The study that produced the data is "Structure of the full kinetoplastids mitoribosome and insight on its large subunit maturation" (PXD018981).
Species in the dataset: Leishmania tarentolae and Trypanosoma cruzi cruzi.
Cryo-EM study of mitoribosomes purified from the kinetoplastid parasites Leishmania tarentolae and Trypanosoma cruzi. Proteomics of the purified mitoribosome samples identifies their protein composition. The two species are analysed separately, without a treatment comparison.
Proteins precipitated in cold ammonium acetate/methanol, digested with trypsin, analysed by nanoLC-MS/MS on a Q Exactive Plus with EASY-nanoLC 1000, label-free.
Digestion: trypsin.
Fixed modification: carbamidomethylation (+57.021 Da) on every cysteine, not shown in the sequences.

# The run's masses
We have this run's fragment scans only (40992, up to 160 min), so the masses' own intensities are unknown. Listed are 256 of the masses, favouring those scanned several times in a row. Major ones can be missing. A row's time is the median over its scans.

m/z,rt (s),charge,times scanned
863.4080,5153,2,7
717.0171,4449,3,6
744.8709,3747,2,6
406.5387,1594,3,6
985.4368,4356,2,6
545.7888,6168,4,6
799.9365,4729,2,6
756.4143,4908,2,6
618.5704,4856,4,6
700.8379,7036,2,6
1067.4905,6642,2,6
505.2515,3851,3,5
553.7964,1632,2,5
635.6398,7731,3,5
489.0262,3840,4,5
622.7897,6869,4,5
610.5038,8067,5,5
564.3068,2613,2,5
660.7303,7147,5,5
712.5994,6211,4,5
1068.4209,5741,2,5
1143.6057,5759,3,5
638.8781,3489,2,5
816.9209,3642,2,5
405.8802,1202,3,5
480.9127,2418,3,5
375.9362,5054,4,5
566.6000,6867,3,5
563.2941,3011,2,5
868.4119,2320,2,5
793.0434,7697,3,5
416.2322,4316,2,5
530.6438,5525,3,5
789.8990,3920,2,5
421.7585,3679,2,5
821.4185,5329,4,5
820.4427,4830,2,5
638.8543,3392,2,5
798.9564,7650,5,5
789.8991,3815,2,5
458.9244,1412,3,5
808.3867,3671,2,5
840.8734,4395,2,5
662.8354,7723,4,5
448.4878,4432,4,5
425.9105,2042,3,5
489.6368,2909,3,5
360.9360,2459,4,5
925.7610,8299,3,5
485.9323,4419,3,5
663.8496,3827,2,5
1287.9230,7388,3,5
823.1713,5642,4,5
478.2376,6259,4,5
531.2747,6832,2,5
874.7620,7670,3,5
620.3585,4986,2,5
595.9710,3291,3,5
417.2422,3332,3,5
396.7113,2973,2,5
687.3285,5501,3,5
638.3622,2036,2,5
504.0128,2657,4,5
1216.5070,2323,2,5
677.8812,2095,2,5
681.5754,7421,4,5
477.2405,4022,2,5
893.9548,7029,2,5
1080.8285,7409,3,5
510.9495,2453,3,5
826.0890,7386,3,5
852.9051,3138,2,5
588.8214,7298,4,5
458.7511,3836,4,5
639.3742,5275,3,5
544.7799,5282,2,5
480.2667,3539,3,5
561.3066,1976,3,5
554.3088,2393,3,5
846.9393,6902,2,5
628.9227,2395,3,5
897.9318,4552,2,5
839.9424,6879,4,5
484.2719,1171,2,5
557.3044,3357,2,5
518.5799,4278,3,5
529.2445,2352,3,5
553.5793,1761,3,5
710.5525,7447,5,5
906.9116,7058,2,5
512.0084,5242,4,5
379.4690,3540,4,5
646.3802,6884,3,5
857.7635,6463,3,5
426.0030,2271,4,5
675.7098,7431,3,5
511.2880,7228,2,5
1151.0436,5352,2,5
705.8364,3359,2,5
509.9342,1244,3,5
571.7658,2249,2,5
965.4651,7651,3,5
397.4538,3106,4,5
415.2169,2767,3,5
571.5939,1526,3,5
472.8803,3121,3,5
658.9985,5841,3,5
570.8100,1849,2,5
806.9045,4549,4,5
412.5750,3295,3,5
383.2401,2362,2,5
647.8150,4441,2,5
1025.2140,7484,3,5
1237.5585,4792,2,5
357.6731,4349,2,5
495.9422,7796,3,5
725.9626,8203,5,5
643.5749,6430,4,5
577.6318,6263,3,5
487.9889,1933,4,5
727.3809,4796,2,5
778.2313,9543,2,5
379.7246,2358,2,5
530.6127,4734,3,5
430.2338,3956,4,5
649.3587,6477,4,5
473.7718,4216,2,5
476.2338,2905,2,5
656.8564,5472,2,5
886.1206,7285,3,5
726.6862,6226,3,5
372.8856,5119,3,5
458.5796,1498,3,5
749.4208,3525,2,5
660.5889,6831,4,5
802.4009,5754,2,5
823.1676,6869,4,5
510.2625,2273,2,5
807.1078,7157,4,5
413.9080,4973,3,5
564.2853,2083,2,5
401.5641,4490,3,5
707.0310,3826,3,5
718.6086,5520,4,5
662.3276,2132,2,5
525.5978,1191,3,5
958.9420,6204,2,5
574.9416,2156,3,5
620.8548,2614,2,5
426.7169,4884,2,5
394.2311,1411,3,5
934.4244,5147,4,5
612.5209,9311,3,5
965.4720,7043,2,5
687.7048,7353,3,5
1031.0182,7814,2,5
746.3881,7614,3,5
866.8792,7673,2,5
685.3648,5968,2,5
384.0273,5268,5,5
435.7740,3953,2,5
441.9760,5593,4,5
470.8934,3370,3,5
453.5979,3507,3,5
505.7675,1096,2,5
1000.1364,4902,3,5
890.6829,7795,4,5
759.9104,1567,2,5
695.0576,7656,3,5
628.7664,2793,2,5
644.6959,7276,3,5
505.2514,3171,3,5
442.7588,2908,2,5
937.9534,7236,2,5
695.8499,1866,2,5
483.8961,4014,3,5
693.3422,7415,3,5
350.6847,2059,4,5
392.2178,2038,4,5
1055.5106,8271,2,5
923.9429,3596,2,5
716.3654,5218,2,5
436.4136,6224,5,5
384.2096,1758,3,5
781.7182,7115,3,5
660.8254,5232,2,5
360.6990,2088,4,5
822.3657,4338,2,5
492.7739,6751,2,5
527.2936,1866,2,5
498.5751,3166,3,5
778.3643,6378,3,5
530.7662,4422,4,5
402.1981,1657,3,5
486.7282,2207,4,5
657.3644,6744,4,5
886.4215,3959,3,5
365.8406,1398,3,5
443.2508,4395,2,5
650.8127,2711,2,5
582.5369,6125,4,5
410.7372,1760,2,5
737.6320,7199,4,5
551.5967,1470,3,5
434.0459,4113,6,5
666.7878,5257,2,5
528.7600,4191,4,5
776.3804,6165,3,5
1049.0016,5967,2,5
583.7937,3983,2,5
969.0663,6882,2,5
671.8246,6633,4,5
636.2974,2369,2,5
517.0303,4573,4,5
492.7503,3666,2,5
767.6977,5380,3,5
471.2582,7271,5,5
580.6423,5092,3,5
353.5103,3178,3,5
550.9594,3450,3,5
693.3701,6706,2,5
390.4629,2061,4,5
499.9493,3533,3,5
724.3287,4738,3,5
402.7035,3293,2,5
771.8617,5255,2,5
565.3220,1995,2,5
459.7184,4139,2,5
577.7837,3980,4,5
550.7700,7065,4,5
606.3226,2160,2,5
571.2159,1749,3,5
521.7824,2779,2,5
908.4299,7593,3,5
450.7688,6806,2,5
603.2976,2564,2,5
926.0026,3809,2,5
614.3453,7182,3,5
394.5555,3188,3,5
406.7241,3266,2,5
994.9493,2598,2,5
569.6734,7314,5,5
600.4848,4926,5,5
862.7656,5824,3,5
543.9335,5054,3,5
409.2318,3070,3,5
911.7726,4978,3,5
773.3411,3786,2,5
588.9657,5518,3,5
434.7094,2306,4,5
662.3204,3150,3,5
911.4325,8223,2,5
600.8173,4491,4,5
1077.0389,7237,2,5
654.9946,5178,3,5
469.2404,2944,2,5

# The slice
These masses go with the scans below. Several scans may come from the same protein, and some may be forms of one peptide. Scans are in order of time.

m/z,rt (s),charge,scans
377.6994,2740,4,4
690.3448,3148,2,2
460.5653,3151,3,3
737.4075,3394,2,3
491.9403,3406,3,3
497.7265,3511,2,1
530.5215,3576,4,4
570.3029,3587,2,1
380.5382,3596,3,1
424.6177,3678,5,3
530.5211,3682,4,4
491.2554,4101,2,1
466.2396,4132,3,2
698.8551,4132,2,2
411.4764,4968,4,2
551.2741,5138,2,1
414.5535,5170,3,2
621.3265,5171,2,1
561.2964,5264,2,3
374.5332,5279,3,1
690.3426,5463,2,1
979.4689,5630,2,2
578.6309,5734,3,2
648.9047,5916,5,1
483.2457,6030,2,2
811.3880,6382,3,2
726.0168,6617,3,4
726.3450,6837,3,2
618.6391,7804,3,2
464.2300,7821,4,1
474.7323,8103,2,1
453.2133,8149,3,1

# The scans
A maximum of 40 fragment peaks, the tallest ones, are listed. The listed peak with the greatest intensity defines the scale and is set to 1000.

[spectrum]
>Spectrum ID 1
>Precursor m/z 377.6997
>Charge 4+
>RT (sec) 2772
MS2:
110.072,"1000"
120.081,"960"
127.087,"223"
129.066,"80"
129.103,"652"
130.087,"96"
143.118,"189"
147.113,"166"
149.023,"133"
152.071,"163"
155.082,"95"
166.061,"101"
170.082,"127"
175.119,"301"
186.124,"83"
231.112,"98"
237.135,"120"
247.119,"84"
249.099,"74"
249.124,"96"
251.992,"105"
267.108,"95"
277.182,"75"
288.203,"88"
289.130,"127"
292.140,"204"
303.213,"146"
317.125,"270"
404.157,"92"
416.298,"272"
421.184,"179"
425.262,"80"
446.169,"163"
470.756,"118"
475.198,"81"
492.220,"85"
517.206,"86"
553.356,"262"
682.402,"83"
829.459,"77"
Peaks accounted for: 147.113 = y1, 303.213 = y2, 416.298 = y3, 553.356 = y4, 277.182 = y4++, 682.402 = y5, 829.459 = y6, 129.103 = y1-H2O, 130.087 = y1-NH3, 470.756 = y7-NH3++, 186.124 = a2, 237.135 = internal VH, 249.099 = internal HE-H2O, 267.108 = internal HE, 110.072 = immonium H, 120.081 = immonium F
Putative peptide: NVHEAQFEHLRK (firm)

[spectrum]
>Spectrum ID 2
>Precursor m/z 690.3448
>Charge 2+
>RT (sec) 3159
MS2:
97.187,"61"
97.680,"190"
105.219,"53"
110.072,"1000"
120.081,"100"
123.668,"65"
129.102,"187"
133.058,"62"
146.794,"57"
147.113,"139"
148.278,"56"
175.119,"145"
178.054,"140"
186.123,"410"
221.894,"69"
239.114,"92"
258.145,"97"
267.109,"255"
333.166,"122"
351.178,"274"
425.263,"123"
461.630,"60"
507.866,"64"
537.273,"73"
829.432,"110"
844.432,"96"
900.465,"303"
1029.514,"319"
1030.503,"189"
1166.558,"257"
Peaks accounted for: 175.119 = y1, 425.263 = y3, 829.432 = y6, 900.465 = y7, 1029.514 = y8, 1166.558 = y9, 351.178 = b3, 537.273 = y4-NH3, 333.166 = b3-H2O, 186.123 = a2, 239.114 = internal HE-CO, 267.109 = internal HE, 110.072 = immonium H, 120.081 = immonium F
Putative peptide: NVHEAQFEHLR (firm)

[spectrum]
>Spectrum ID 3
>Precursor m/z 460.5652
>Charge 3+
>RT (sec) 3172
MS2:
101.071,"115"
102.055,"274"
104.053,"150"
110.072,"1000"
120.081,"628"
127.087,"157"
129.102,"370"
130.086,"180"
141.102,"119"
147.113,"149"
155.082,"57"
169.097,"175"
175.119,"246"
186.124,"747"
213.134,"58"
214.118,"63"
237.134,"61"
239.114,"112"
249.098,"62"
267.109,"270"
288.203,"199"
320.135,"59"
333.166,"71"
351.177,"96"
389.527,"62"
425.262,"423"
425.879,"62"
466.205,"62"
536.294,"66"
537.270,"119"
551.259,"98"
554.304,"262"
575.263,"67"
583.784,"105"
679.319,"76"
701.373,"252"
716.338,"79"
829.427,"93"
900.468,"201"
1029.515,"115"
The same neutral mass as scan 2, in a different charge state and at about the same time. The peaks in common include scan 2's b3, y1, y3, y6, y7 and y8.
Peaks accounted for: 175.119 = y1, 288.203 = y2, 425.262 = y3, 213.134 = y3++, 554.304 = y4, 701.373 = y5, 829.427 = y6, 900.468 = y7, 1029.515 = y8, 583.784 = y9++, 389.527 = y9+++, 214.118 = b2, 351.177 = b3, 551.259 = b5, 679.319 = b6, 536.294 = y4-H2O, 537.270 = y4-NH3, 333.166 = b3-H2O, 186.124 = a2, 237.134 = internal VH, 239.114 = internal HE-CO, 249.098 = internal HE-H2O, 267.109 = internal HE, 466.205 = internal HEAQ, 101.071 = immonium Q, 102.055 = immonium E, 110.072 = immonium H, 120.081 = immonium F
Putative peptide: NVHEAQFEHLR (firm)

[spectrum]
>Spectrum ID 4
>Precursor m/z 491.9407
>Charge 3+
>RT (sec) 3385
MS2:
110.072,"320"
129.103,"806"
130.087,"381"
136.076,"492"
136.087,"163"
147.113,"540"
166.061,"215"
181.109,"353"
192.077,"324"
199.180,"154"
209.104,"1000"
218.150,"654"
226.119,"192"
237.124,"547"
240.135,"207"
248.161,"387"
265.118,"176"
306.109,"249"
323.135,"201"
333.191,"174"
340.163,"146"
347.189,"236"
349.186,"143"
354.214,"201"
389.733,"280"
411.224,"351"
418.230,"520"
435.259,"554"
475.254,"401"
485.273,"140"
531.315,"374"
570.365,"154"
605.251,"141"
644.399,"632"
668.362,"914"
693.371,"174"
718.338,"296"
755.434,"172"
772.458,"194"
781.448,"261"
Peaks accounted for: 147.113 = y1, 248.161 = y2, 411.224 = y3, 668.362 = y6, 781.448 = y7, 209.104 = b2, 693.371 = b7, 347.189 = b7++, 129.103 = y1-H2O, 130.087 = y1-NH3, 181.109 = a2, 110.072 = immonium H, 136.076 = immonium Y
Putative peptide: AHGGKELIGTVYTK (good)
Probably co-isolated: NPQLLAEAK (2+, m/z 492.28): 218.150 = y2, 340.163 = b3, 418.230 = y4, 531.315 = y5, 644.399 = y6, 772.458 = y7

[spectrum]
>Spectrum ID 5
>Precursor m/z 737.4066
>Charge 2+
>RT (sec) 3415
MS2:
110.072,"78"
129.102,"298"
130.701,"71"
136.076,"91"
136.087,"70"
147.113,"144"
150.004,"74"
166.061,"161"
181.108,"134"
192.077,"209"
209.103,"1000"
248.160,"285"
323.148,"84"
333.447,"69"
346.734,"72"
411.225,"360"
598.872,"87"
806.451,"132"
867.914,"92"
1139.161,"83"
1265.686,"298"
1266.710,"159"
The same neutral mass as scan 4, at another charge. Recurring here: that scan's b2, y1, y2 and y3.
Peaks accounted for: 147.113 = y1, 248.160 = y2, 411.225 = y3, 209.103 = b2, 323.148 = b4, 806.451 = b8, 129.102 = y1-H2O, 181.108 = a2, 110.072 = immonium H, 136.076 = immonium Y
Putative peptide: AHGGKELIGTVYTK (good)

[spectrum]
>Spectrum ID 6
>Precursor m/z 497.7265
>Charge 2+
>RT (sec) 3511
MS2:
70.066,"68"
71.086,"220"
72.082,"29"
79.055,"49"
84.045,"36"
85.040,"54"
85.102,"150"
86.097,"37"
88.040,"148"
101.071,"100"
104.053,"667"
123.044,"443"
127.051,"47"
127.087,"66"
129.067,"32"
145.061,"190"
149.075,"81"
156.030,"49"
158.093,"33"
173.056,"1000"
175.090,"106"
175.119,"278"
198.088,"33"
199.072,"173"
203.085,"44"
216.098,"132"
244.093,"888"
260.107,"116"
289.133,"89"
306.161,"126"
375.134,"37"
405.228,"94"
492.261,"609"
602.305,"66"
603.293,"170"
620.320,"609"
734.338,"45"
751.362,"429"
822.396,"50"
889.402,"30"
Peaks accounted for: 175.119 = y1, 306.161 = y2, 405.228 = y3, 492.261 = y4, 620.320 = y5, 751.362 = y6, 822.396 = y7, 173.056 = b2, 244.093 = b3, 375.134 = b4, 158.093 = y1-NH3, 289.133 = y2-NH3, 602.305 = y5-H2O, 603.293 = y5-NH3, 734.338 = y6-NH3, 88.040 = a1, 145.061 = a2, 216.098 = a3, 129.067 = internal GA, 175.090 = internal AM-CO, 203.085 = internal AM, 260.107 = internal MQ, 72.082 = immonium V, 84.045 = immonium Q-NH3, 101.071 = immonium Q, 104.053 = immonium M
Putative peptide: DGAMQSVMR (firm)

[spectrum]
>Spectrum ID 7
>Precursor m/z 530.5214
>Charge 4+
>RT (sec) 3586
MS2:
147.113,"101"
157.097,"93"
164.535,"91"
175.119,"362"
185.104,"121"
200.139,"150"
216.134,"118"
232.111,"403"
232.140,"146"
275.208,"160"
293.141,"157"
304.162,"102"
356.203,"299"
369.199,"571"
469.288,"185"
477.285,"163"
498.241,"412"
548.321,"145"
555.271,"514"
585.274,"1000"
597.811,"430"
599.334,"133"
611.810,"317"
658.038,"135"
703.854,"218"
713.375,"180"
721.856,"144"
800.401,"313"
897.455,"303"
Peaks accounted for: 175.119 = y1, 232.140 = y2, 369.199 = y3, 185.104 = y3++, 498.241 = y4, 585.274 = y5, 293.141 = y5++, 713.375 = y6, 800.401 = y7, 897.455 = y8, 555.271 = b8++, 611.810 = b9++, 703.854 = b11++, 216.134 = internal SK
Putative peptide: RQMRPYYNLPSKSEHGR (firm)

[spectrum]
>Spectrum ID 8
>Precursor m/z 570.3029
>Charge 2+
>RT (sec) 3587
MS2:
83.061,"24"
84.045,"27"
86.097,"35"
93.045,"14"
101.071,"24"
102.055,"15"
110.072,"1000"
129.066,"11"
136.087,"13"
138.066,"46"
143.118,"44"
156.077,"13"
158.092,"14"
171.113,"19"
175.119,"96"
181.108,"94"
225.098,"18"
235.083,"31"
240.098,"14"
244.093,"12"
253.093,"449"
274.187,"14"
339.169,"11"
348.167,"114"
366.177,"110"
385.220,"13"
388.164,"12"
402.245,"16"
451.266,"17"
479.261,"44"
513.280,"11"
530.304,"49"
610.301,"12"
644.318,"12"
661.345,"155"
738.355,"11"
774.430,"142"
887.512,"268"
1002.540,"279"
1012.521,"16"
Peaks accounted for: 175.119 = y1, 274.187 = y2, 402.245 = y3, 530.304 = y4, 661.345 = y5, 774.430 = y6, 887.512 = y7, 1002.540 = y8, 253.093 = b2, 366.177 = b3, 479.261 = b4, 610.301 = b5, 738.355 = b6, 158.092 = y1-NH3, 385.220 = y3-NH3, 513.280 = y4-NH3, 644.318 = y5-NH3, 235.083 = b2-H2O, 348.167 = b3-H2O, 225.098 = a2, 451.266 = a4, 388.164 = internal MQQ, 84.045 = immonium Q-NH3, 86.097 = immonium L/I, 101.071 = immonium Q, 110.072 = immonium H
Putative peptide: HDLIMQQVR (firm)

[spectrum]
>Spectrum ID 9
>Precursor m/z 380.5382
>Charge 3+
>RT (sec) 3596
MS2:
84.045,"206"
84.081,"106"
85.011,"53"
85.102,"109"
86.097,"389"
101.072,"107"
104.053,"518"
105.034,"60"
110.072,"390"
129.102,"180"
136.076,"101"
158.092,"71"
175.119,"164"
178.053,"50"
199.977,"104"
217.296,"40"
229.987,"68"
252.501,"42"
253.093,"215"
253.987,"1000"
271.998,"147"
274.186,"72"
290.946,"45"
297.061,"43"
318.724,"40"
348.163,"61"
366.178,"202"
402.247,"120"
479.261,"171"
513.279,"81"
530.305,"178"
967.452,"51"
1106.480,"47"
Same neutral mass as scan 8, at another charge and at about the same time. Recurring here: that scan's b2, b3, b4, y1, y2, y3 and y4.
Peaks accounted for: 175.119 = y1, 274.186 = y2, 402.247 = y3, 530.305 = y4, 253.093 = b2, 366.178 = b3, 479.261 = b4, 158.092 = y1-NH3, 513.279 = y4-NH3, 348.163 = b3-H2O, 84.045 = immonium Q-NH3, 86.097 = immonium L/I, 101.072 = immonium Q, 104.053 = immonium M, 110.072 = immonium H
Putative peptide: HDLIMQQVR (firm)

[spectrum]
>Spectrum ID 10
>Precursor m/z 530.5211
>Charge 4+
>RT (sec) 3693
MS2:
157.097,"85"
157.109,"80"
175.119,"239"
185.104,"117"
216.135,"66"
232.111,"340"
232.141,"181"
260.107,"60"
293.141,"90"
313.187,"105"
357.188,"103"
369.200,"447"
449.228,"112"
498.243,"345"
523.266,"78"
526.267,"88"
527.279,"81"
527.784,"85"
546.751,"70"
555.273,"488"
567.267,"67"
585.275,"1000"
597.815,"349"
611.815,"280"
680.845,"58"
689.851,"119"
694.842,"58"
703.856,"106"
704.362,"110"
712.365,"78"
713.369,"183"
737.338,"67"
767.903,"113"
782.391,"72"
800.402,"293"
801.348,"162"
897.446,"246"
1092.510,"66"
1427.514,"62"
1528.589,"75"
The same precursor as scan 7, but 2 min later. The peaks in common include that scan's y2, y3, y3++, y4, y5, y5++, y6 and y7.
Peaks accounted for: 175.119 = y1, 232.141 = y2, 369.200 = y3, 185.104 = y3++, 498.243 = y4, 585.275 = y5, 293.141 = y5++, 713.369 = y6, 357.188 = y6++, 800.402 = y7, 449.228 = y8++, 555.273 = b8++, 611.815 = b9++, 703.856 = b11++, 767.903 = b12++, 157.109 = y1-H2O, 567.267 = y5-H2O, 782.391 = y7-H2O, 1092.510 = b8-NH3, 546.751 = b8-NH3++, 694.842 = b11-H2O++, 526.267 = parent-NH3++++, 216.135 = internal SK, 232.111 = internal QM-CO, 260.107 = internal QM, 313.187 = internal PSK, 704.362 = b11++ iso1
Putative peptide: RQMRPYYNLPSKSEHGR (firm)

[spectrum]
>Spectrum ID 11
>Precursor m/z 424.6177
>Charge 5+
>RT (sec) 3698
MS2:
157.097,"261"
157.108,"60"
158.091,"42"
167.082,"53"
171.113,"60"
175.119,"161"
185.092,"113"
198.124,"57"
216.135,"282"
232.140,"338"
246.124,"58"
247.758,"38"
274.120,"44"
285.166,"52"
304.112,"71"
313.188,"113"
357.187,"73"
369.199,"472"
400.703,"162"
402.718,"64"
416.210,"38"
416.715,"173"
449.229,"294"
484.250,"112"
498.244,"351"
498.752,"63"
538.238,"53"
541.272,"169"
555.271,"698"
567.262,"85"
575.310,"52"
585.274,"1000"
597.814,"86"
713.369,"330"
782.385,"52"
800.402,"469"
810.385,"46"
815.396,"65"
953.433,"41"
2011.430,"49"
Same neutral mass as scan 10, in a different charge state and at about the same time. Shared peaks include that scan's y2, y3, y4, y5, y6, y6++, y7 and y8++.
Peaks accounted for: 175.119 = y1, 232.140 = y2, 369.199 = y3, 498.244 = y4, 585.274 = y5, 713.369 = y6, 357.187 = y6++, 800.402 = y7, 400.703 = y7++, 449.229 = y8++, 285.166 = b2, 416.210 = b3, 416.715 = b6++, 555.271 = b8++, 541.272 = b13+++, 157.108 = y1-H2O, 158.091 = y1-NH3, 567.262 = y5-H2O, 782.385 = y7-H2O, 815.396 = b6-NH3, 157.097 = internal PS-CO, 167.082 = internal PS-H2O, 185.092 = internal PS, 198.124 = internal SK-H2O, 216.135 = internal SK, 313.188 = internal PSK
Putative peptide: RQMRPYYNLPSKSEHGR (firm)

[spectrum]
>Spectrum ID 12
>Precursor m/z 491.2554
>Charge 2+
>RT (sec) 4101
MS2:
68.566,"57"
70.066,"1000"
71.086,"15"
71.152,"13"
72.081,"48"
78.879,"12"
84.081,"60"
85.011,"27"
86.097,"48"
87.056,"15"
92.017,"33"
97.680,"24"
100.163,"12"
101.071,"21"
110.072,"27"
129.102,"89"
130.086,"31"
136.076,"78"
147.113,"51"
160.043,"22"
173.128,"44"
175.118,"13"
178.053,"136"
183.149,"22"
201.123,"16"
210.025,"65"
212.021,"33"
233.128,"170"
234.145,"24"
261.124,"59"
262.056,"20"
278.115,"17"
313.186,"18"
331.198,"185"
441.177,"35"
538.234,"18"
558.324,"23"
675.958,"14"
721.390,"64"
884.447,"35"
Peaks accounted for: 147.113 = y1, 234.145 = y2, 331.198 = y3, 558.324 = y5, 721.390 = y6, 884.447 = y7, 261.124 = b2, 538.234 = b4, 129.102 = y1-H2O, 130.086 = y1-NH3, 313.186 = y3-H2O, 233.128 = a2, 278.115 = internal YN, 441.177 = internal YYN, 70.066 = immonium P, 84.081 = immonium K-NH3, 86.097 = immonium L/I, 87.056 = immonium N, 136.076 = immonium Y
Putative peptide: PYYNLPSK (firm)

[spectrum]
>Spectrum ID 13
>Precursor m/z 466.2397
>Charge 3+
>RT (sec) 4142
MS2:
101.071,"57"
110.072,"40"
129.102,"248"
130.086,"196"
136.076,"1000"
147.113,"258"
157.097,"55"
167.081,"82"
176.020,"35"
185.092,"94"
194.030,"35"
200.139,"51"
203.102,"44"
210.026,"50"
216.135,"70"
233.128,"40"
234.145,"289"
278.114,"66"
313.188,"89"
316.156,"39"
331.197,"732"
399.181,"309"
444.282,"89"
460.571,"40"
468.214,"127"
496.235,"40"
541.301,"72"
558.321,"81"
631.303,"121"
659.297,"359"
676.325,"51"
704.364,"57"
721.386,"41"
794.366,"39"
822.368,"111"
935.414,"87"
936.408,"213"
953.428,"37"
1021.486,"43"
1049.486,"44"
Compared with scan 12, the neutral mass is about 415.20 Da heavier. The peaks in common include scan 12's y1, y2, y3, y5 and y6. Shifted by that mass: that scan's b2 to 676.325 (b5 here), b4 to 953.428 (b7 here).
Peaks accounted for: 147.113 = y1, 234.145 = y2, 331.197 = y3, 444.282 = y4, 558.321 = y5, 721.386 = y6, 676.325 = b5, 953.428 = b7, 129.102 = y1-H2O, 130.086 = y1-NH3, 216.135 = y2-H2O, 313.188 = y3-H2O, 157.097 = y3-H2O++, 541.301 = y5-NH3, 704.364 = y6-NH3, 399.181 = b3-NH3, 496.235 = b4-NH3, 659.297 = b5-NH3, 935.414 = b7-H2O, 936.408 = b7-NH3, 468.214 = b7-H2O++, 1049.486 = b8-NH3, 101.071 = a1, 167.081 = internal PS-H2O, 185.092 = internal PS, 278.114 = internal YN, 136.076 = immonium Y
Putative peptide: QMRPYYNLPSK (firm)

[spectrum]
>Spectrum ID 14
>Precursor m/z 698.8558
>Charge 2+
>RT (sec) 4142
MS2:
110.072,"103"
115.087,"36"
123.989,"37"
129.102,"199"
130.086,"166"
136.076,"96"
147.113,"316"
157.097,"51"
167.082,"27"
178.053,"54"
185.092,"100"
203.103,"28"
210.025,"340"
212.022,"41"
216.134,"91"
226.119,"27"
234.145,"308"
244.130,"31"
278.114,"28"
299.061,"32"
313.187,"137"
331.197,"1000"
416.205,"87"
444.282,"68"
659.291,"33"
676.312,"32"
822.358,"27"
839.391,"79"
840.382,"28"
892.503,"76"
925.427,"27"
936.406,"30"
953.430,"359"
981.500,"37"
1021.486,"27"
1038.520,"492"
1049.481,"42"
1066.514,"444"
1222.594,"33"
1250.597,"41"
Same neutral mass as scan 13, in a different charge state and at about the same time. Shared peaks include scan 13's b7, y1, y2, y3 and y4.
Peaks accounted for: 147.113 = y1, 234.145 = y2, 331.197 = y3, 444.282 = y4, 981.500 = y8, 416.205 = b3, 839.391 = b6, 953.430 = b7, 1066.514 = b8, 1250.597 = b10, 129.102 = y1-H2O, 130.086 = y1-NH3, 216.134 = y2-H2O, 313.187 = y3-H2O, 659.291 = b5-NH3, 822.358 = b6-NH3, 936.406 = b7-NH3, 1049.481 = b8-NH3, 1038.520 = a8, 157.097 = internal PS-CO, 167.082 = internal PS-H2O, 185.092 = internal PS, 278.114 = internal YN, 136.076 = immonium Y
Putative peptide: QMRPYYNLPSK (firm)

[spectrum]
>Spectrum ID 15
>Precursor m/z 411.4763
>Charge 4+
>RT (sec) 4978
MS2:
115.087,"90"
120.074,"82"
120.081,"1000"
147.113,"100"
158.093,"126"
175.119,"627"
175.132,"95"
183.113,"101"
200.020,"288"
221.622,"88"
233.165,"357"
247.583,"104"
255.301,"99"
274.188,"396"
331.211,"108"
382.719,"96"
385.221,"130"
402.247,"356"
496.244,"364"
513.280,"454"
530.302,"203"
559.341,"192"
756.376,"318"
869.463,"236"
Compared with scan 9, the neutral mass is about 503.28 Da heavier. The peaks in common include scan 9's y1, y2, y3 and y4. Shifted by that mass: scan 9's b2 to 756.376 (b6 here), b3 to 869.463 (b7 here).
Peaks accounted for: 175.119 = y1, 274.188 = y2, 402.247 = y3, 530.302 = y4, 756.376 = b6, 869.463 = b7, 158.093 = y1-NH3, 385.221 = y3-NH3, 513.280 = y4-NH3, 233.165 = a2, 120.081 = immonium F
Putative peptide: FISRHDLIMQQVR (firm)

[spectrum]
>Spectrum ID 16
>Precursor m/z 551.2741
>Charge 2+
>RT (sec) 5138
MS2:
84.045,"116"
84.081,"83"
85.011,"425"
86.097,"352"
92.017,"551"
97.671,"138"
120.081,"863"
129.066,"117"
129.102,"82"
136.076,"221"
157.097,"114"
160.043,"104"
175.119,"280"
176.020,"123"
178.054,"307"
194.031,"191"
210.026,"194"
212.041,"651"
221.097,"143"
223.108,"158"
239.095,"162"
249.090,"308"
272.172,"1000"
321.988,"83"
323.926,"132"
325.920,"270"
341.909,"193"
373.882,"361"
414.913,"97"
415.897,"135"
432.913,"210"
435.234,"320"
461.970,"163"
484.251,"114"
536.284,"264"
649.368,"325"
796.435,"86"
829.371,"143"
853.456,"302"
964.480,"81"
Peaks accounted for: 175.119 = y1, 435.234 = y3, 536.284 = y4, 649.368 = y5, 796.435 = y6, 853.456 = y7, 249.090 = b2, 221.097 = a2, 86.097 = immonium L/I, 120.081 = immonium F, 136.076 = immonium Y
Putative peptide: M[Oxidation]TGFLTPYR (firm)

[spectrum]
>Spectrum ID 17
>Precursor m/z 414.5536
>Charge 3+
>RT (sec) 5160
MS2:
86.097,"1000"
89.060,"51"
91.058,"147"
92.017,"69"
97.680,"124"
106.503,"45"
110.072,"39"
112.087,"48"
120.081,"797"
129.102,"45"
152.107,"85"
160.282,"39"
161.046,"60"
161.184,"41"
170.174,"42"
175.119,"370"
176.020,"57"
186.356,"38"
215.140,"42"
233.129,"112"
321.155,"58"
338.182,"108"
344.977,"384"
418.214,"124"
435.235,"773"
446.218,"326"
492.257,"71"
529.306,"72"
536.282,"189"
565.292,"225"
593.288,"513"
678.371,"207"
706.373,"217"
Compared with scan 16, this peptide measures about 140.11 Da heavier. The peaks in common include scan 16's y1, y3 and y4.
Peaks accounted for: 175.119 = y1, 338.182 = y2, 435.235 = y3, 536.282 = y4, 446.218 = b4, 593.288 = b5, 706.373 = b6, 321.155 = y2-NH3, 565.292 = a5, 678.371 = a6, 215.140 = internal LT, 86.097 = immonium L/I, 112.087 = immonium R-NH3, 120.081 = immonium F
Putative peptide: RMTGFLTPYR (firm)

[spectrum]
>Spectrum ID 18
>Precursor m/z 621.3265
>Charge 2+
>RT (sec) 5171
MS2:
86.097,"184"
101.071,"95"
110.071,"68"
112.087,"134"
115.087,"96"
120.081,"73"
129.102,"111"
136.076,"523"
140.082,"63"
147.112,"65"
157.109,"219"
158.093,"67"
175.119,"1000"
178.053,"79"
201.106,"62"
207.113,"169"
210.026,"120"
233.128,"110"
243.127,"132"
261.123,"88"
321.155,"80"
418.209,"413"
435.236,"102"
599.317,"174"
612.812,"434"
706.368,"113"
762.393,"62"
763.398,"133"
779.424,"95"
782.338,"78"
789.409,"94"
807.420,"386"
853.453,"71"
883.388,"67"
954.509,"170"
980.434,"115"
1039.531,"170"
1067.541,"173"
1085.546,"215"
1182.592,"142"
Same neutral mass as scan 17, in a different charge state and at about the same time. Recurring here: that scan's b6, y1 and y3.
Peaks accounted for: 175.119 = y1, 435.236 = y3, 853.453 = y7, 954.509 = y8, 1085.546 = y9, 706.368 = b6, 807.420 = b7, 1067.541 = b9, 157.109 = y1-H2O, 158.093 = y1-NH3, 321.155 = y2-NH3, 418.209 = y3-NH3, 789.409 = b7-H2O, 779.424 = a7, 612.812 = parent-NH3++, 233.128 = internal PY-CO, 261.123 = internal PY, 86.097 = immonium L/I, 112.087 = immonium R-NH3, 120.081 = immonium F, 136.076 = immonium Y
Putative peptide: RMTGFLTPYR (firm)

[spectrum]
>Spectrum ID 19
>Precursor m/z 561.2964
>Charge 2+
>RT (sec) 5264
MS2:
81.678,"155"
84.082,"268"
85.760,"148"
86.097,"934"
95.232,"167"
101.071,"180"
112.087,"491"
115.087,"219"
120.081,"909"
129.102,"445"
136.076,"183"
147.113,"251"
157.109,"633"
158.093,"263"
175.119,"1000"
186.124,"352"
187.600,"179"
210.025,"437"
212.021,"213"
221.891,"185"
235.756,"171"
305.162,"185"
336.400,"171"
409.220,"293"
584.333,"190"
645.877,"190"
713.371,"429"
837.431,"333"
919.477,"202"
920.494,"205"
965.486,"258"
Peaks accounted for: 175.119 = y1, 409.220 = y3, 837.431 = y6, 965.486 = y7, 584.333 = b4, 713.371 = b5, 157.109 = y1-H2O, 158.093 = y1-NH3, 305.162 = y2-NH3, 86.097 = immonium L/I, 101.071 = immonium Q, 112.087 = immonium R-NH3, 120.081 = immonium F
Putative peptide: RQWLESFR (firm)

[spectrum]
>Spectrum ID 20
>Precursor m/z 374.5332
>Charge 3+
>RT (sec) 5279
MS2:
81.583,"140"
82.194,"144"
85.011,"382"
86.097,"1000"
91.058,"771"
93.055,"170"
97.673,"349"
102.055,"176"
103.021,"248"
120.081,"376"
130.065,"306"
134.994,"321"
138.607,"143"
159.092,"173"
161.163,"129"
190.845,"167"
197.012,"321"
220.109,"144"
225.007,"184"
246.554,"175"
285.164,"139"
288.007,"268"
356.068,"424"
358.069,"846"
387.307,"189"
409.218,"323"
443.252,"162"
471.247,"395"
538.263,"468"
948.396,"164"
Peaks accounted for: 409.218 = y3, 538.263 = y4, 285.164 = b2, 471.247 = b3, 443.252 = a3, 86.097 = immonium L/I, 102.055 = immonium E, 120.081 = immonium F, 159.092 = immonium W
Putative peptide: RQWLESFR (firm)

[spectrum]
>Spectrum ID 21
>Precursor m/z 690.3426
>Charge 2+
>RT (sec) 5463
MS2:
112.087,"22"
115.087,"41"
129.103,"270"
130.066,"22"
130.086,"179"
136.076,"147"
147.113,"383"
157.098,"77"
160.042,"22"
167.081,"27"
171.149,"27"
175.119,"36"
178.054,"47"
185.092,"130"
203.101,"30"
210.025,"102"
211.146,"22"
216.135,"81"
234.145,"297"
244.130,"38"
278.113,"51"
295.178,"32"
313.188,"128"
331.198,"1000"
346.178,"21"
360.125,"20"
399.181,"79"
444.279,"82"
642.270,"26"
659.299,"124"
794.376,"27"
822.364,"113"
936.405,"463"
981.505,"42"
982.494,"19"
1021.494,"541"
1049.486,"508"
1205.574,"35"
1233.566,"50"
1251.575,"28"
Compared with scan 14, this peptide measures about 17.03 Da lighter. Shared peaks include that scan's y1, y2, y3, y4 and y8. Moved by the same mass: scan 14's b3 to 399.181, b6 to 822.364, b7 to 936.405, b8 to 1049.486, b10 to 1233.566.
Peaks accounted for: 147.113 = y1, 234.145 = y2, 331.198 = y3, 444.279 = y4, 981.505 = y8, 399.181 = b3, 659.299 = b5, 822.364 = b6, 936.405 = b7, 1049.486 = b8, 1233.566 = b10, 129.103 = y1-H2O, 130.086 = y1-NH3, 216.135 = y2-H2O, 313.188 = y3-H2O, 642.270 = b5-NH3, 1021.494 = a8, 1205.574 = a10, 157.098 = internal PS-CO, 167.081 = internal PS-H2O, 185.092 = internal PS, 211.146 = internal LP, 278.113 = internal YN, 112.087 = immonium R-NH3, 136.076 = immonium Y
Putative peptide: [Gln->pyro-Glu]-QMRPYYNLPSK (firm)

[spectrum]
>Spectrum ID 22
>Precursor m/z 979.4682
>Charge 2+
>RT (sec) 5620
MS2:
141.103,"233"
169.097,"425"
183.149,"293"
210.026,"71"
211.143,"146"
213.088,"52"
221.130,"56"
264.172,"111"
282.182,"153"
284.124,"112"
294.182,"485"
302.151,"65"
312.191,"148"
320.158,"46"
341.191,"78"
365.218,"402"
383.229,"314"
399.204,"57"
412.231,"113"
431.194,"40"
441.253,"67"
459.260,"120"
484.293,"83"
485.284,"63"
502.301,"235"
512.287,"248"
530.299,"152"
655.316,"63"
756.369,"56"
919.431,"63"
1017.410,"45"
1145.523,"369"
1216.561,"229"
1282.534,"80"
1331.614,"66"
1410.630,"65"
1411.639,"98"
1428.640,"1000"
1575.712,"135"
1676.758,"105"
Peaks accounted for: 341.191 = y3, 412.231 = y4, 655.316 = y6, 756.369 = y7, 919.431 = y8, 1145.523 = y10, 1216.561 = y11, 1428.640 = y13, 1575.712 = y14, 1676.758 = y15, 169.097 = b2, 282.182 = b3, 383.229 = b4, 530.299 = b5, 1410.630 = y13-H2O, 264.172 = b3-H2O, 365.218 = b4-H2O, 512.287 = b5-H2O, 141.103 = a2, 502.301 = a5, 183.149 = internal PI-CO, 211.143 = internal PI, 213.088 = internal PD, 284.124 = internal PDA, 294.182 = internal PIT-H2O, 312.191 = internal PIT, 431.194 = internal FPDA, 459.260 = internal PITF, 1411.639 = y13-H2O iso1
Putative peptide: APITFPDAPEYTNEAGHK (firm)

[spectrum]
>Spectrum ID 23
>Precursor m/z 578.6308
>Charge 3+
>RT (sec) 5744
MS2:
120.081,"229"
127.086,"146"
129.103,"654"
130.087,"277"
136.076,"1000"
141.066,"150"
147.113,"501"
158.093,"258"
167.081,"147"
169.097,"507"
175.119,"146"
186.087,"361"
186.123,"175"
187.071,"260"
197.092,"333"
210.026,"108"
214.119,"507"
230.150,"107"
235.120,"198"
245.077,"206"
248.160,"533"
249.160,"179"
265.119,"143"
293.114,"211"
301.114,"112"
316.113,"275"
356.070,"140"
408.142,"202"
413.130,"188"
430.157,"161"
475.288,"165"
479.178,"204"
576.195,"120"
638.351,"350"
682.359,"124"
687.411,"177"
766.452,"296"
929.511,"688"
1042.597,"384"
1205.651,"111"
Peaks accounted for: 147.113 = y1, 248.160 = y2, 475.288 = y4, 638.351 = y5, 766.452 = y6, 929.511 = y7, 1042.597 = y8, 1205.651 = y9, 214.119 = b2, 129.103 = y1-H2O, 130.087 = y1-NH3, 230.150 = y2-H2O, 197.092 = b2-NH3, 186.123 = a2, 158.093 = internal NA-CO, 186.087 = internal NA, 187.071 = internal AD, 245.077 = internal DE, 265.119 = internal EY-CO, 293.114 = internal EY, 301.114 = internal NAD, 316.113 = internal ADE, 408.142 = internal DEY, 430.157 = internal NADE, 479.178 = internal ADEY, 136.076 = immonium Y
Putative peptide: VNADEYIYKYNITK (firm)

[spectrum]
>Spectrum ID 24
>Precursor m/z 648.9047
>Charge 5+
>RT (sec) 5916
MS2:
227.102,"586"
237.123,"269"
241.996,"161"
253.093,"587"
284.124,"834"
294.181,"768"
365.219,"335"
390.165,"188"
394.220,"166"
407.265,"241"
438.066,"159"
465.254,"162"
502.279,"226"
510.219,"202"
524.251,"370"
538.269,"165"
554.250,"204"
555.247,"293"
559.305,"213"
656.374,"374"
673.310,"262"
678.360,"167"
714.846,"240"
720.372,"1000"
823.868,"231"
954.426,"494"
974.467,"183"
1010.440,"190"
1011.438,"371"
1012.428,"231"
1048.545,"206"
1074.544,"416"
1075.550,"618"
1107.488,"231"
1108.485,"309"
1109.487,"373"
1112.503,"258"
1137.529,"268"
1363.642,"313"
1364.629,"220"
Peaks accounted for: 237.123 = y2, 365.219 = y3, 502.279 = y4, 559.305 = y5, 974.467 = y9, 1137.529 = y10, 1363.642 = y12, 823.868 = y15++, 253.093 = b2, 673.310 = b12++, 714.846 = b13-H2O++, 284.124 = internal PDA, 390.165 = internal PEY, 394.220 = internal AGHK, 510.219 = internal PDAPE
Putative peptide: HDYNGPSHRAPITFPDAPEYTNEAGHKAF at M+1 (good)

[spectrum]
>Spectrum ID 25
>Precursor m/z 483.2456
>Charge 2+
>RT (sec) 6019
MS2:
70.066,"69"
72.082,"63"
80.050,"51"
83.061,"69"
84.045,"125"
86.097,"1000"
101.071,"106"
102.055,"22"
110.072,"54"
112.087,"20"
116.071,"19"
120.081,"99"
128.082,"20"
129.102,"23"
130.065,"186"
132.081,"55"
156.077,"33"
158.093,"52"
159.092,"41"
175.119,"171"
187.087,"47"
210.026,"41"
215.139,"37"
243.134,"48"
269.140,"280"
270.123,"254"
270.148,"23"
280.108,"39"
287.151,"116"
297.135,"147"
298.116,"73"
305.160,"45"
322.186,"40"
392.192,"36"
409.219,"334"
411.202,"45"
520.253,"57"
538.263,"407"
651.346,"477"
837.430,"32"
Relative to scan 19, this peptide measures about 156.10 Da lighter. Shared peaks include that scan's y1, y3 and y6.
Peaks accounted for: 175.119 = y1, 322.186 = y2, 409.219 = y3, 538.263 = y4, 651.346 = y5, 837.430 = y6, 158.093 = y1-NH3, 305.160 = y2-NH3, 392.192 = y3-NH3, 520.253 = y4-H2O, 297.135 = b2-H2O, 298.116 = b2-NH3, 411.202 = b3-NH3, 101.071 = a1, 287.151 = a2, 215.139 = internal LE-CO, 243.134 = internal LE, 84.045 = immonium E-H2O, 86.097 = immonium L/I, 102.055 = immonium E, 112.087 = immonium R-NH3, 120.081 = immonium F, 159.092 = immonium W
Putative peptide: QWLESFR (firm)

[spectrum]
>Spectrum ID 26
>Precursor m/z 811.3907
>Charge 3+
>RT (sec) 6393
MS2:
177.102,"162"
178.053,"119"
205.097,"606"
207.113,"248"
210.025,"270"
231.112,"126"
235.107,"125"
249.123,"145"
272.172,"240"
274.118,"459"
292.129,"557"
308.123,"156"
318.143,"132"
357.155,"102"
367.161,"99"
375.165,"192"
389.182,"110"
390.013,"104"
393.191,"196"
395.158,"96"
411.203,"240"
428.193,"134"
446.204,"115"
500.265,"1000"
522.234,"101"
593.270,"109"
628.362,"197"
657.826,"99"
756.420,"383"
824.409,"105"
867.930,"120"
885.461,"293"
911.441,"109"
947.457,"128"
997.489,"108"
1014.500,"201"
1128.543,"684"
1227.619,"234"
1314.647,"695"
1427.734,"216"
Peaks accounted for: 272.172 = y2, 500.265 = y4, 628.362 = y5, 756.420 = y7, 885.461 = y8, 1014.500 = y9, 1128.543 = y10, 1227.619 = y11, 1314.647 = y12, 657.826 = y12++, 1427.734 = y13, 824.409 = y15++, 867.930 = y16++, 911.441 = y17++, 997.489 = y19++, 205.097 = b2, 292.129 = b3, 274.118 = b3-H2O, 522.234 = b5-H2O, 593.270 = b6-H2O, 177.102 = a2, 207.113 = internal SF-CO, 231.112 = internal FT-H2O, 235.107 = internal SF, 249.123 = internal FT, 308.123 = internal SGY, 395.158 = internal SSGY
Putative peptide: FGSFTASSGYLSVNEEGAKPMPR (firm)

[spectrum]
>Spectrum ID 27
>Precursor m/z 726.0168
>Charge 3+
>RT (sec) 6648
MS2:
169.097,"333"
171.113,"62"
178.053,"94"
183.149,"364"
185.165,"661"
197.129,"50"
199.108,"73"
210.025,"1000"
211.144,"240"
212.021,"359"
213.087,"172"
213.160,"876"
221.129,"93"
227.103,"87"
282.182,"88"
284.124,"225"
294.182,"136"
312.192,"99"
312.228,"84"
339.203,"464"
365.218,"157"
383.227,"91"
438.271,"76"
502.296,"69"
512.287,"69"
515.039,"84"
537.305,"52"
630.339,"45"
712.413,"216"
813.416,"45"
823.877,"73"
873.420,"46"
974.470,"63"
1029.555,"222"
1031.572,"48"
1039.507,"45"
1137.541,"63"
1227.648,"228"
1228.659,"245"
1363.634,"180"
Compared with scan 22, this peptide measures about 218.11 Da heavier. Recurring here: that scan's b2, b3 and b4. Shifted by that mass: that scan's y4 to 630.339 (y6 here), y6 to 873.420 (y8 here), y7 to 974.470 (y9 here), y8 to 1137.541 (y10 here), y10 to 1363.634 (y12 here).
Peaks accounted for: 365.218 = y3, 630.339 = y6, 873.420 = y8, 974.470 = y9, 1137.541 = y10, 1363.634 = y12, 823.877 = y15++, 169.097 = b2, 282.182 = b3, 383.227 = b4, 813.416 = b8, 1039.507 = b10, 512.287 = b5-H2O
Putative peptide: APITFPDAPEYTNEAGHKAF (firm)

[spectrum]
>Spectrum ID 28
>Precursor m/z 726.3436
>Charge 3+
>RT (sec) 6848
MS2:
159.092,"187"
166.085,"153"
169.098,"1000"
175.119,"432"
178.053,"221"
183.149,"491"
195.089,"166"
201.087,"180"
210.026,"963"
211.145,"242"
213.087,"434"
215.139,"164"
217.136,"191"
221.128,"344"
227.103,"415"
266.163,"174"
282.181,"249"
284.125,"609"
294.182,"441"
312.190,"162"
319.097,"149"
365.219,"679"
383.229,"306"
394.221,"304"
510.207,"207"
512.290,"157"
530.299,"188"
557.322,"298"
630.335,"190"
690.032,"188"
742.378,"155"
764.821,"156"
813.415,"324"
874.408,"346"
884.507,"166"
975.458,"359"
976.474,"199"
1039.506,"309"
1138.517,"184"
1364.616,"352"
Compared with scan 27, the neutral mass is about 0.98 Da heavier. Recurring here: scan 27's b2, b3, b4, b8, b10, y3 and y6. Shifted by that mass: scan 27's y8 to 874.408, y9 to 975.458, y10 to 1138.517, y12 to 1364.616.
Peaks accounted for: 166.085 = y1, 365.219 = y3, 630.335 = y6, 874.408 = y8, 975.458 = y9, 1138.517 = y10, 1364.616 = y12, 169.098 = b2, 282.181 = b3, 383.229 = b4, 530.299 = b5, 742.378 = b7, 813.415 = b8, 1039.506 = b10, 512.290 = b5-H2O, 284.125 = internal PDA, 294.182 = internal PIT-H2O, 312.190 = internal PIT, 394.221 = internal AGHK
Putative peptide: APITFPDAPEYTN[Deamidated]EAGHKAF (good)

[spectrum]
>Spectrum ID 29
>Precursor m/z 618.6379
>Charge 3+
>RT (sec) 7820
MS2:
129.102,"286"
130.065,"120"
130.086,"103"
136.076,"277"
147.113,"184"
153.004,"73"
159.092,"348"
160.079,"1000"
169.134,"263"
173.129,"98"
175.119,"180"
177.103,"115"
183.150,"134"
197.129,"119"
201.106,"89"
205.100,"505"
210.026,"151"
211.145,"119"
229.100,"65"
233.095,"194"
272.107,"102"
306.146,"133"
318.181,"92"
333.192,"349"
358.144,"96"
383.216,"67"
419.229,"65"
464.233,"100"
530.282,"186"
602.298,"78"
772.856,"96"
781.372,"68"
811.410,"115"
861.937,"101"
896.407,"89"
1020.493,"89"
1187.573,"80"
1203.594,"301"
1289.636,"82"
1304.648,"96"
Peaks accounted for: 147.113 = y1, 333.192 = y2, 464.233 = y3, 1203.594 = y8, 602.298 = y8++, 1304.648 = y9, 811.410 = y12++, 861.937 = y13++, 233.095 = b2, 129.102 = y1-H2O, 130.086 = y1-NH3, 272.107 = b3-H2O, 1187.573 = b10-NH3, 205.100 = a2, 306.146 = internal TGF, 318.181 = internal GFL, 419.229 = internal TGFL, 136.076 = immonium Y, 159.092 = immonium W
Putative peptide: MTGFLTPYRHWMWK (firm)

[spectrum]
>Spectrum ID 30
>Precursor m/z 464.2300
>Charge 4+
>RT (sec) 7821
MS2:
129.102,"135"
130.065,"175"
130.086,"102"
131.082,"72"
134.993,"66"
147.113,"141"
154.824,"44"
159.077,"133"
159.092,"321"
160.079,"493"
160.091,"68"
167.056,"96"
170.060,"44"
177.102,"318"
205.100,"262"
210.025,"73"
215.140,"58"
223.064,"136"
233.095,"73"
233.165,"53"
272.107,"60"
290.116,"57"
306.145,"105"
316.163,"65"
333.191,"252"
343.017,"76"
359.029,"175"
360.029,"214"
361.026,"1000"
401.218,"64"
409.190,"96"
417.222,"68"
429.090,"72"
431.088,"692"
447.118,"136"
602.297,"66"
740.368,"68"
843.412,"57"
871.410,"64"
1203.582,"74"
Same neutral mass as scan 29, at another charge and at about the same time. Shared peaks include scan 29's b2, y1, y2, y8 and y8++.
Peaks accounted for: 147.113 = y1, 333.191 = y2, 1203.582 = y8, 602.297 = y8++, 233.095 = b2, 290.116 = b3, 129.102 = y1-H2O, 130.086 = y1-NH3, 316.163 = y2-NH3, 272.107 = b3-H2O, 205.100 = a2, 306.145 = internal TGF, 417.222 = internal PYR, 159.092 = immonium W
Putative peptide: MTGFLTPYRHWMWK (good)

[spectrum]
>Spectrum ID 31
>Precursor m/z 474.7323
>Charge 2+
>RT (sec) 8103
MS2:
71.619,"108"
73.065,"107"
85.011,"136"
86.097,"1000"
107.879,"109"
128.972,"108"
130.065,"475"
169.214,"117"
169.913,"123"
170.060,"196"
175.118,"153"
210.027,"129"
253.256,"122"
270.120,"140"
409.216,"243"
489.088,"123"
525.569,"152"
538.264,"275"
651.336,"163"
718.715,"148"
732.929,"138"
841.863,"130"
Compared with scan 25, this peptide measures about 17.03 Da lighter. The peaks in common include scan 25's y1, y3, y4 and y5.
Peaks accounted for: 175.118 = y1, 409.216 = y3, 538.264 = y4, 651.336 = y5, 270.120 = a2, 86.097 = immonium L/I
Putative peptide: [Gln->pyro-Glu]-QWLESFR (firm)

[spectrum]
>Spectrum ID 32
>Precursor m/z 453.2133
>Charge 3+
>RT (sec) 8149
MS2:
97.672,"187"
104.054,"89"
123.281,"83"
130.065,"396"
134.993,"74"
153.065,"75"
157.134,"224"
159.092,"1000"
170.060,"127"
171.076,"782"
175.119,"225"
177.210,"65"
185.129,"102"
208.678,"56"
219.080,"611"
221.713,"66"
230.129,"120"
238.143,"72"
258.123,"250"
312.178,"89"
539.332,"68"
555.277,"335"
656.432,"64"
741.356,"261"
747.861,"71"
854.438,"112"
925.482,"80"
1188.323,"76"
Peaks accounted for: 175.119 = y1, 312.178 = y2, 555.277 = y4, 741.356 = y5, 854.438 = y6, 925.482 = y7, 219.080 = a2, 157.134 = internal AI-CO, 185.129 = internal AI, 230.129 = internal WA-CO, 258.123 = internal WA, 104.054 = immonium M, 159.092 = immonium W
Putative peptide: DMWAIWGWHR (tentative) / DMWALWGWHR (tentative)
Mass alone cannot separate the I and L versions.

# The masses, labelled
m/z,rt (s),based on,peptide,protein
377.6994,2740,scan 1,NVHEAQFEHLRK,Uncharacterized protein (A0A640KU25)
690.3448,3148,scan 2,NVHEAQFEHLR,Uncharacterized protein (A0A640KU25)
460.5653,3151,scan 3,NVHEAQFEHLR,Uncharacterized protein (A0A640KU25)
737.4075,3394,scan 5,AHGGKELIGTVYTK,Mitochondrial RNA binding complex 1 subunit (A0A640KLW5)
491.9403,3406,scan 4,AHGGKELIGTVYTK,Mitochondrial RNA binding complex 1 subunit (A0A640KLW5)
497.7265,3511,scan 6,DGAMQSVMR,Mitochondrial RNA binding complex 1 subunit (A0A640KLW5)
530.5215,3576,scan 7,RQMRPYYNLPSKSEHGR,Uncharacterized protein (A0A640KU25)
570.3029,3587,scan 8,HDLIMQQVR,Mitochondrial RNA binding complex 1 subunit (A0A640KLW5)
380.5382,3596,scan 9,HDLIMQQVR,Mitochondrial RNA binding complex 1 subunit (A0A640KLW5)
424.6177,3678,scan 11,RQMRPYYNLPSKSEHGR,Uncharacterized protein (A0A640KU25)
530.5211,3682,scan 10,RQMRPYYNLPSKSEHGR,Uncharacterized protein (A0A640KU25)
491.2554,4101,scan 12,PYYNLPSK,Uncharacterized protein (A0A640KU25)
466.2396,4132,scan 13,QMRPYYNLPSK,Uncharacterized protein (A0A640KU25)
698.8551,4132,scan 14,QMRPYYNLPSK,Uncharacterized protein (A0A640KU25)
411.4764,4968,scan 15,FISRHDLIMQQVR,Mitochondrial RNA binding complex 1 subunit (A0A640KLW5)
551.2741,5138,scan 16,M[Oxidation]TGFLTPYR,Uncharacterized protein (A0A640KU25)
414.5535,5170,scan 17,RMTGFLTPYR,Uncharacterized protein (A0A640KU25)
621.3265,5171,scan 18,RMTGFLTPYR,Uncharacterized protein (A0A640KU25)
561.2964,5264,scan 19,RQWLESFR,Uncharacterized protein (A0A640KU25)
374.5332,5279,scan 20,RQWLESFR,Uncharacterized protein (A0A640KU25)
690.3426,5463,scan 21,[Gln->pyro-Glu]-QMRPYYNLPSK,Uncharacterized protein (A0A640KU25)
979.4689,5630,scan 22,APITFPDAPEYTNEAGHK,Mitochondrial RNA binding complex 1 subunit (A0A640KLW5)
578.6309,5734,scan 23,VNADEYIYKYNITK,Uncharacterized protein (A0A640KU25)
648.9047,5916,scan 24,HDYNGPSHRAPITFPDAPEYTNEAGHKAF at M+1,Mitochondrial RNA binding complex 1 subunit (A0A640KLW5)
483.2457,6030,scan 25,QWLESFR,Uncharacterized protein (A0A640KU25)
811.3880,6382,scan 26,FGSFTASSGYLSVNEEGAKPMPR,Mitochondrial RNA binding complex 1 subunit (A0A640KLW5)
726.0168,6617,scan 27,APITFPDAPEYTNEAGHKAF,Mitochondrial RNA binding complex 1 subunit (A0A640KLW5)
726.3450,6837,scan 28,APITFPDAPEYTN[Deamidated]EAGHKAF,Mitochondrial RNA binding complex 1 subunit (A0A640KLW5)
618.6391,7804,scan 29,MTGFLTPYRHWMWK,Uncharacterized protein (A0A640KU25)
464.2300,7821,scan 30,MTGFLTPYRHWMWK,Uncharacterized protein (A0A640KU25)
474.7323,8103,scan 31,[Gln->pyro-Glu]-QWLESFR,Uncharacterized protein (A0A640KU25)
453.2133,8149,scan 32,DMWAIWGWHR (I or L uncertain),Mitochondrial RNA binding complex 1 subunit (A0A640KLW5)

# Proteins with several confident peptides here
- Scans 1, 2, 3, 7, 10, 11, 12, 13, 14, 16, 17, 18, 19, 20, 21, 23, 25, 29, 30 and 31: 11 peptides of Uncharacterized protein (LtaPh_3535400, A0A640KU25). These scans cover residues 10-41, 48-59 and 63-84 of its 440 residues.
- Scans 4, 5, 6, 8, 9, 15, 22, 24, 26, 27, 28 and 32: 9 peptides of Mitochondrial RNA binding complex 1 subunit (LtaPh_2119400, A0A640KLW5). These scans cover residues 209-217, 232-264, 269-281, 284-297 and 312-340 of its 340 residues.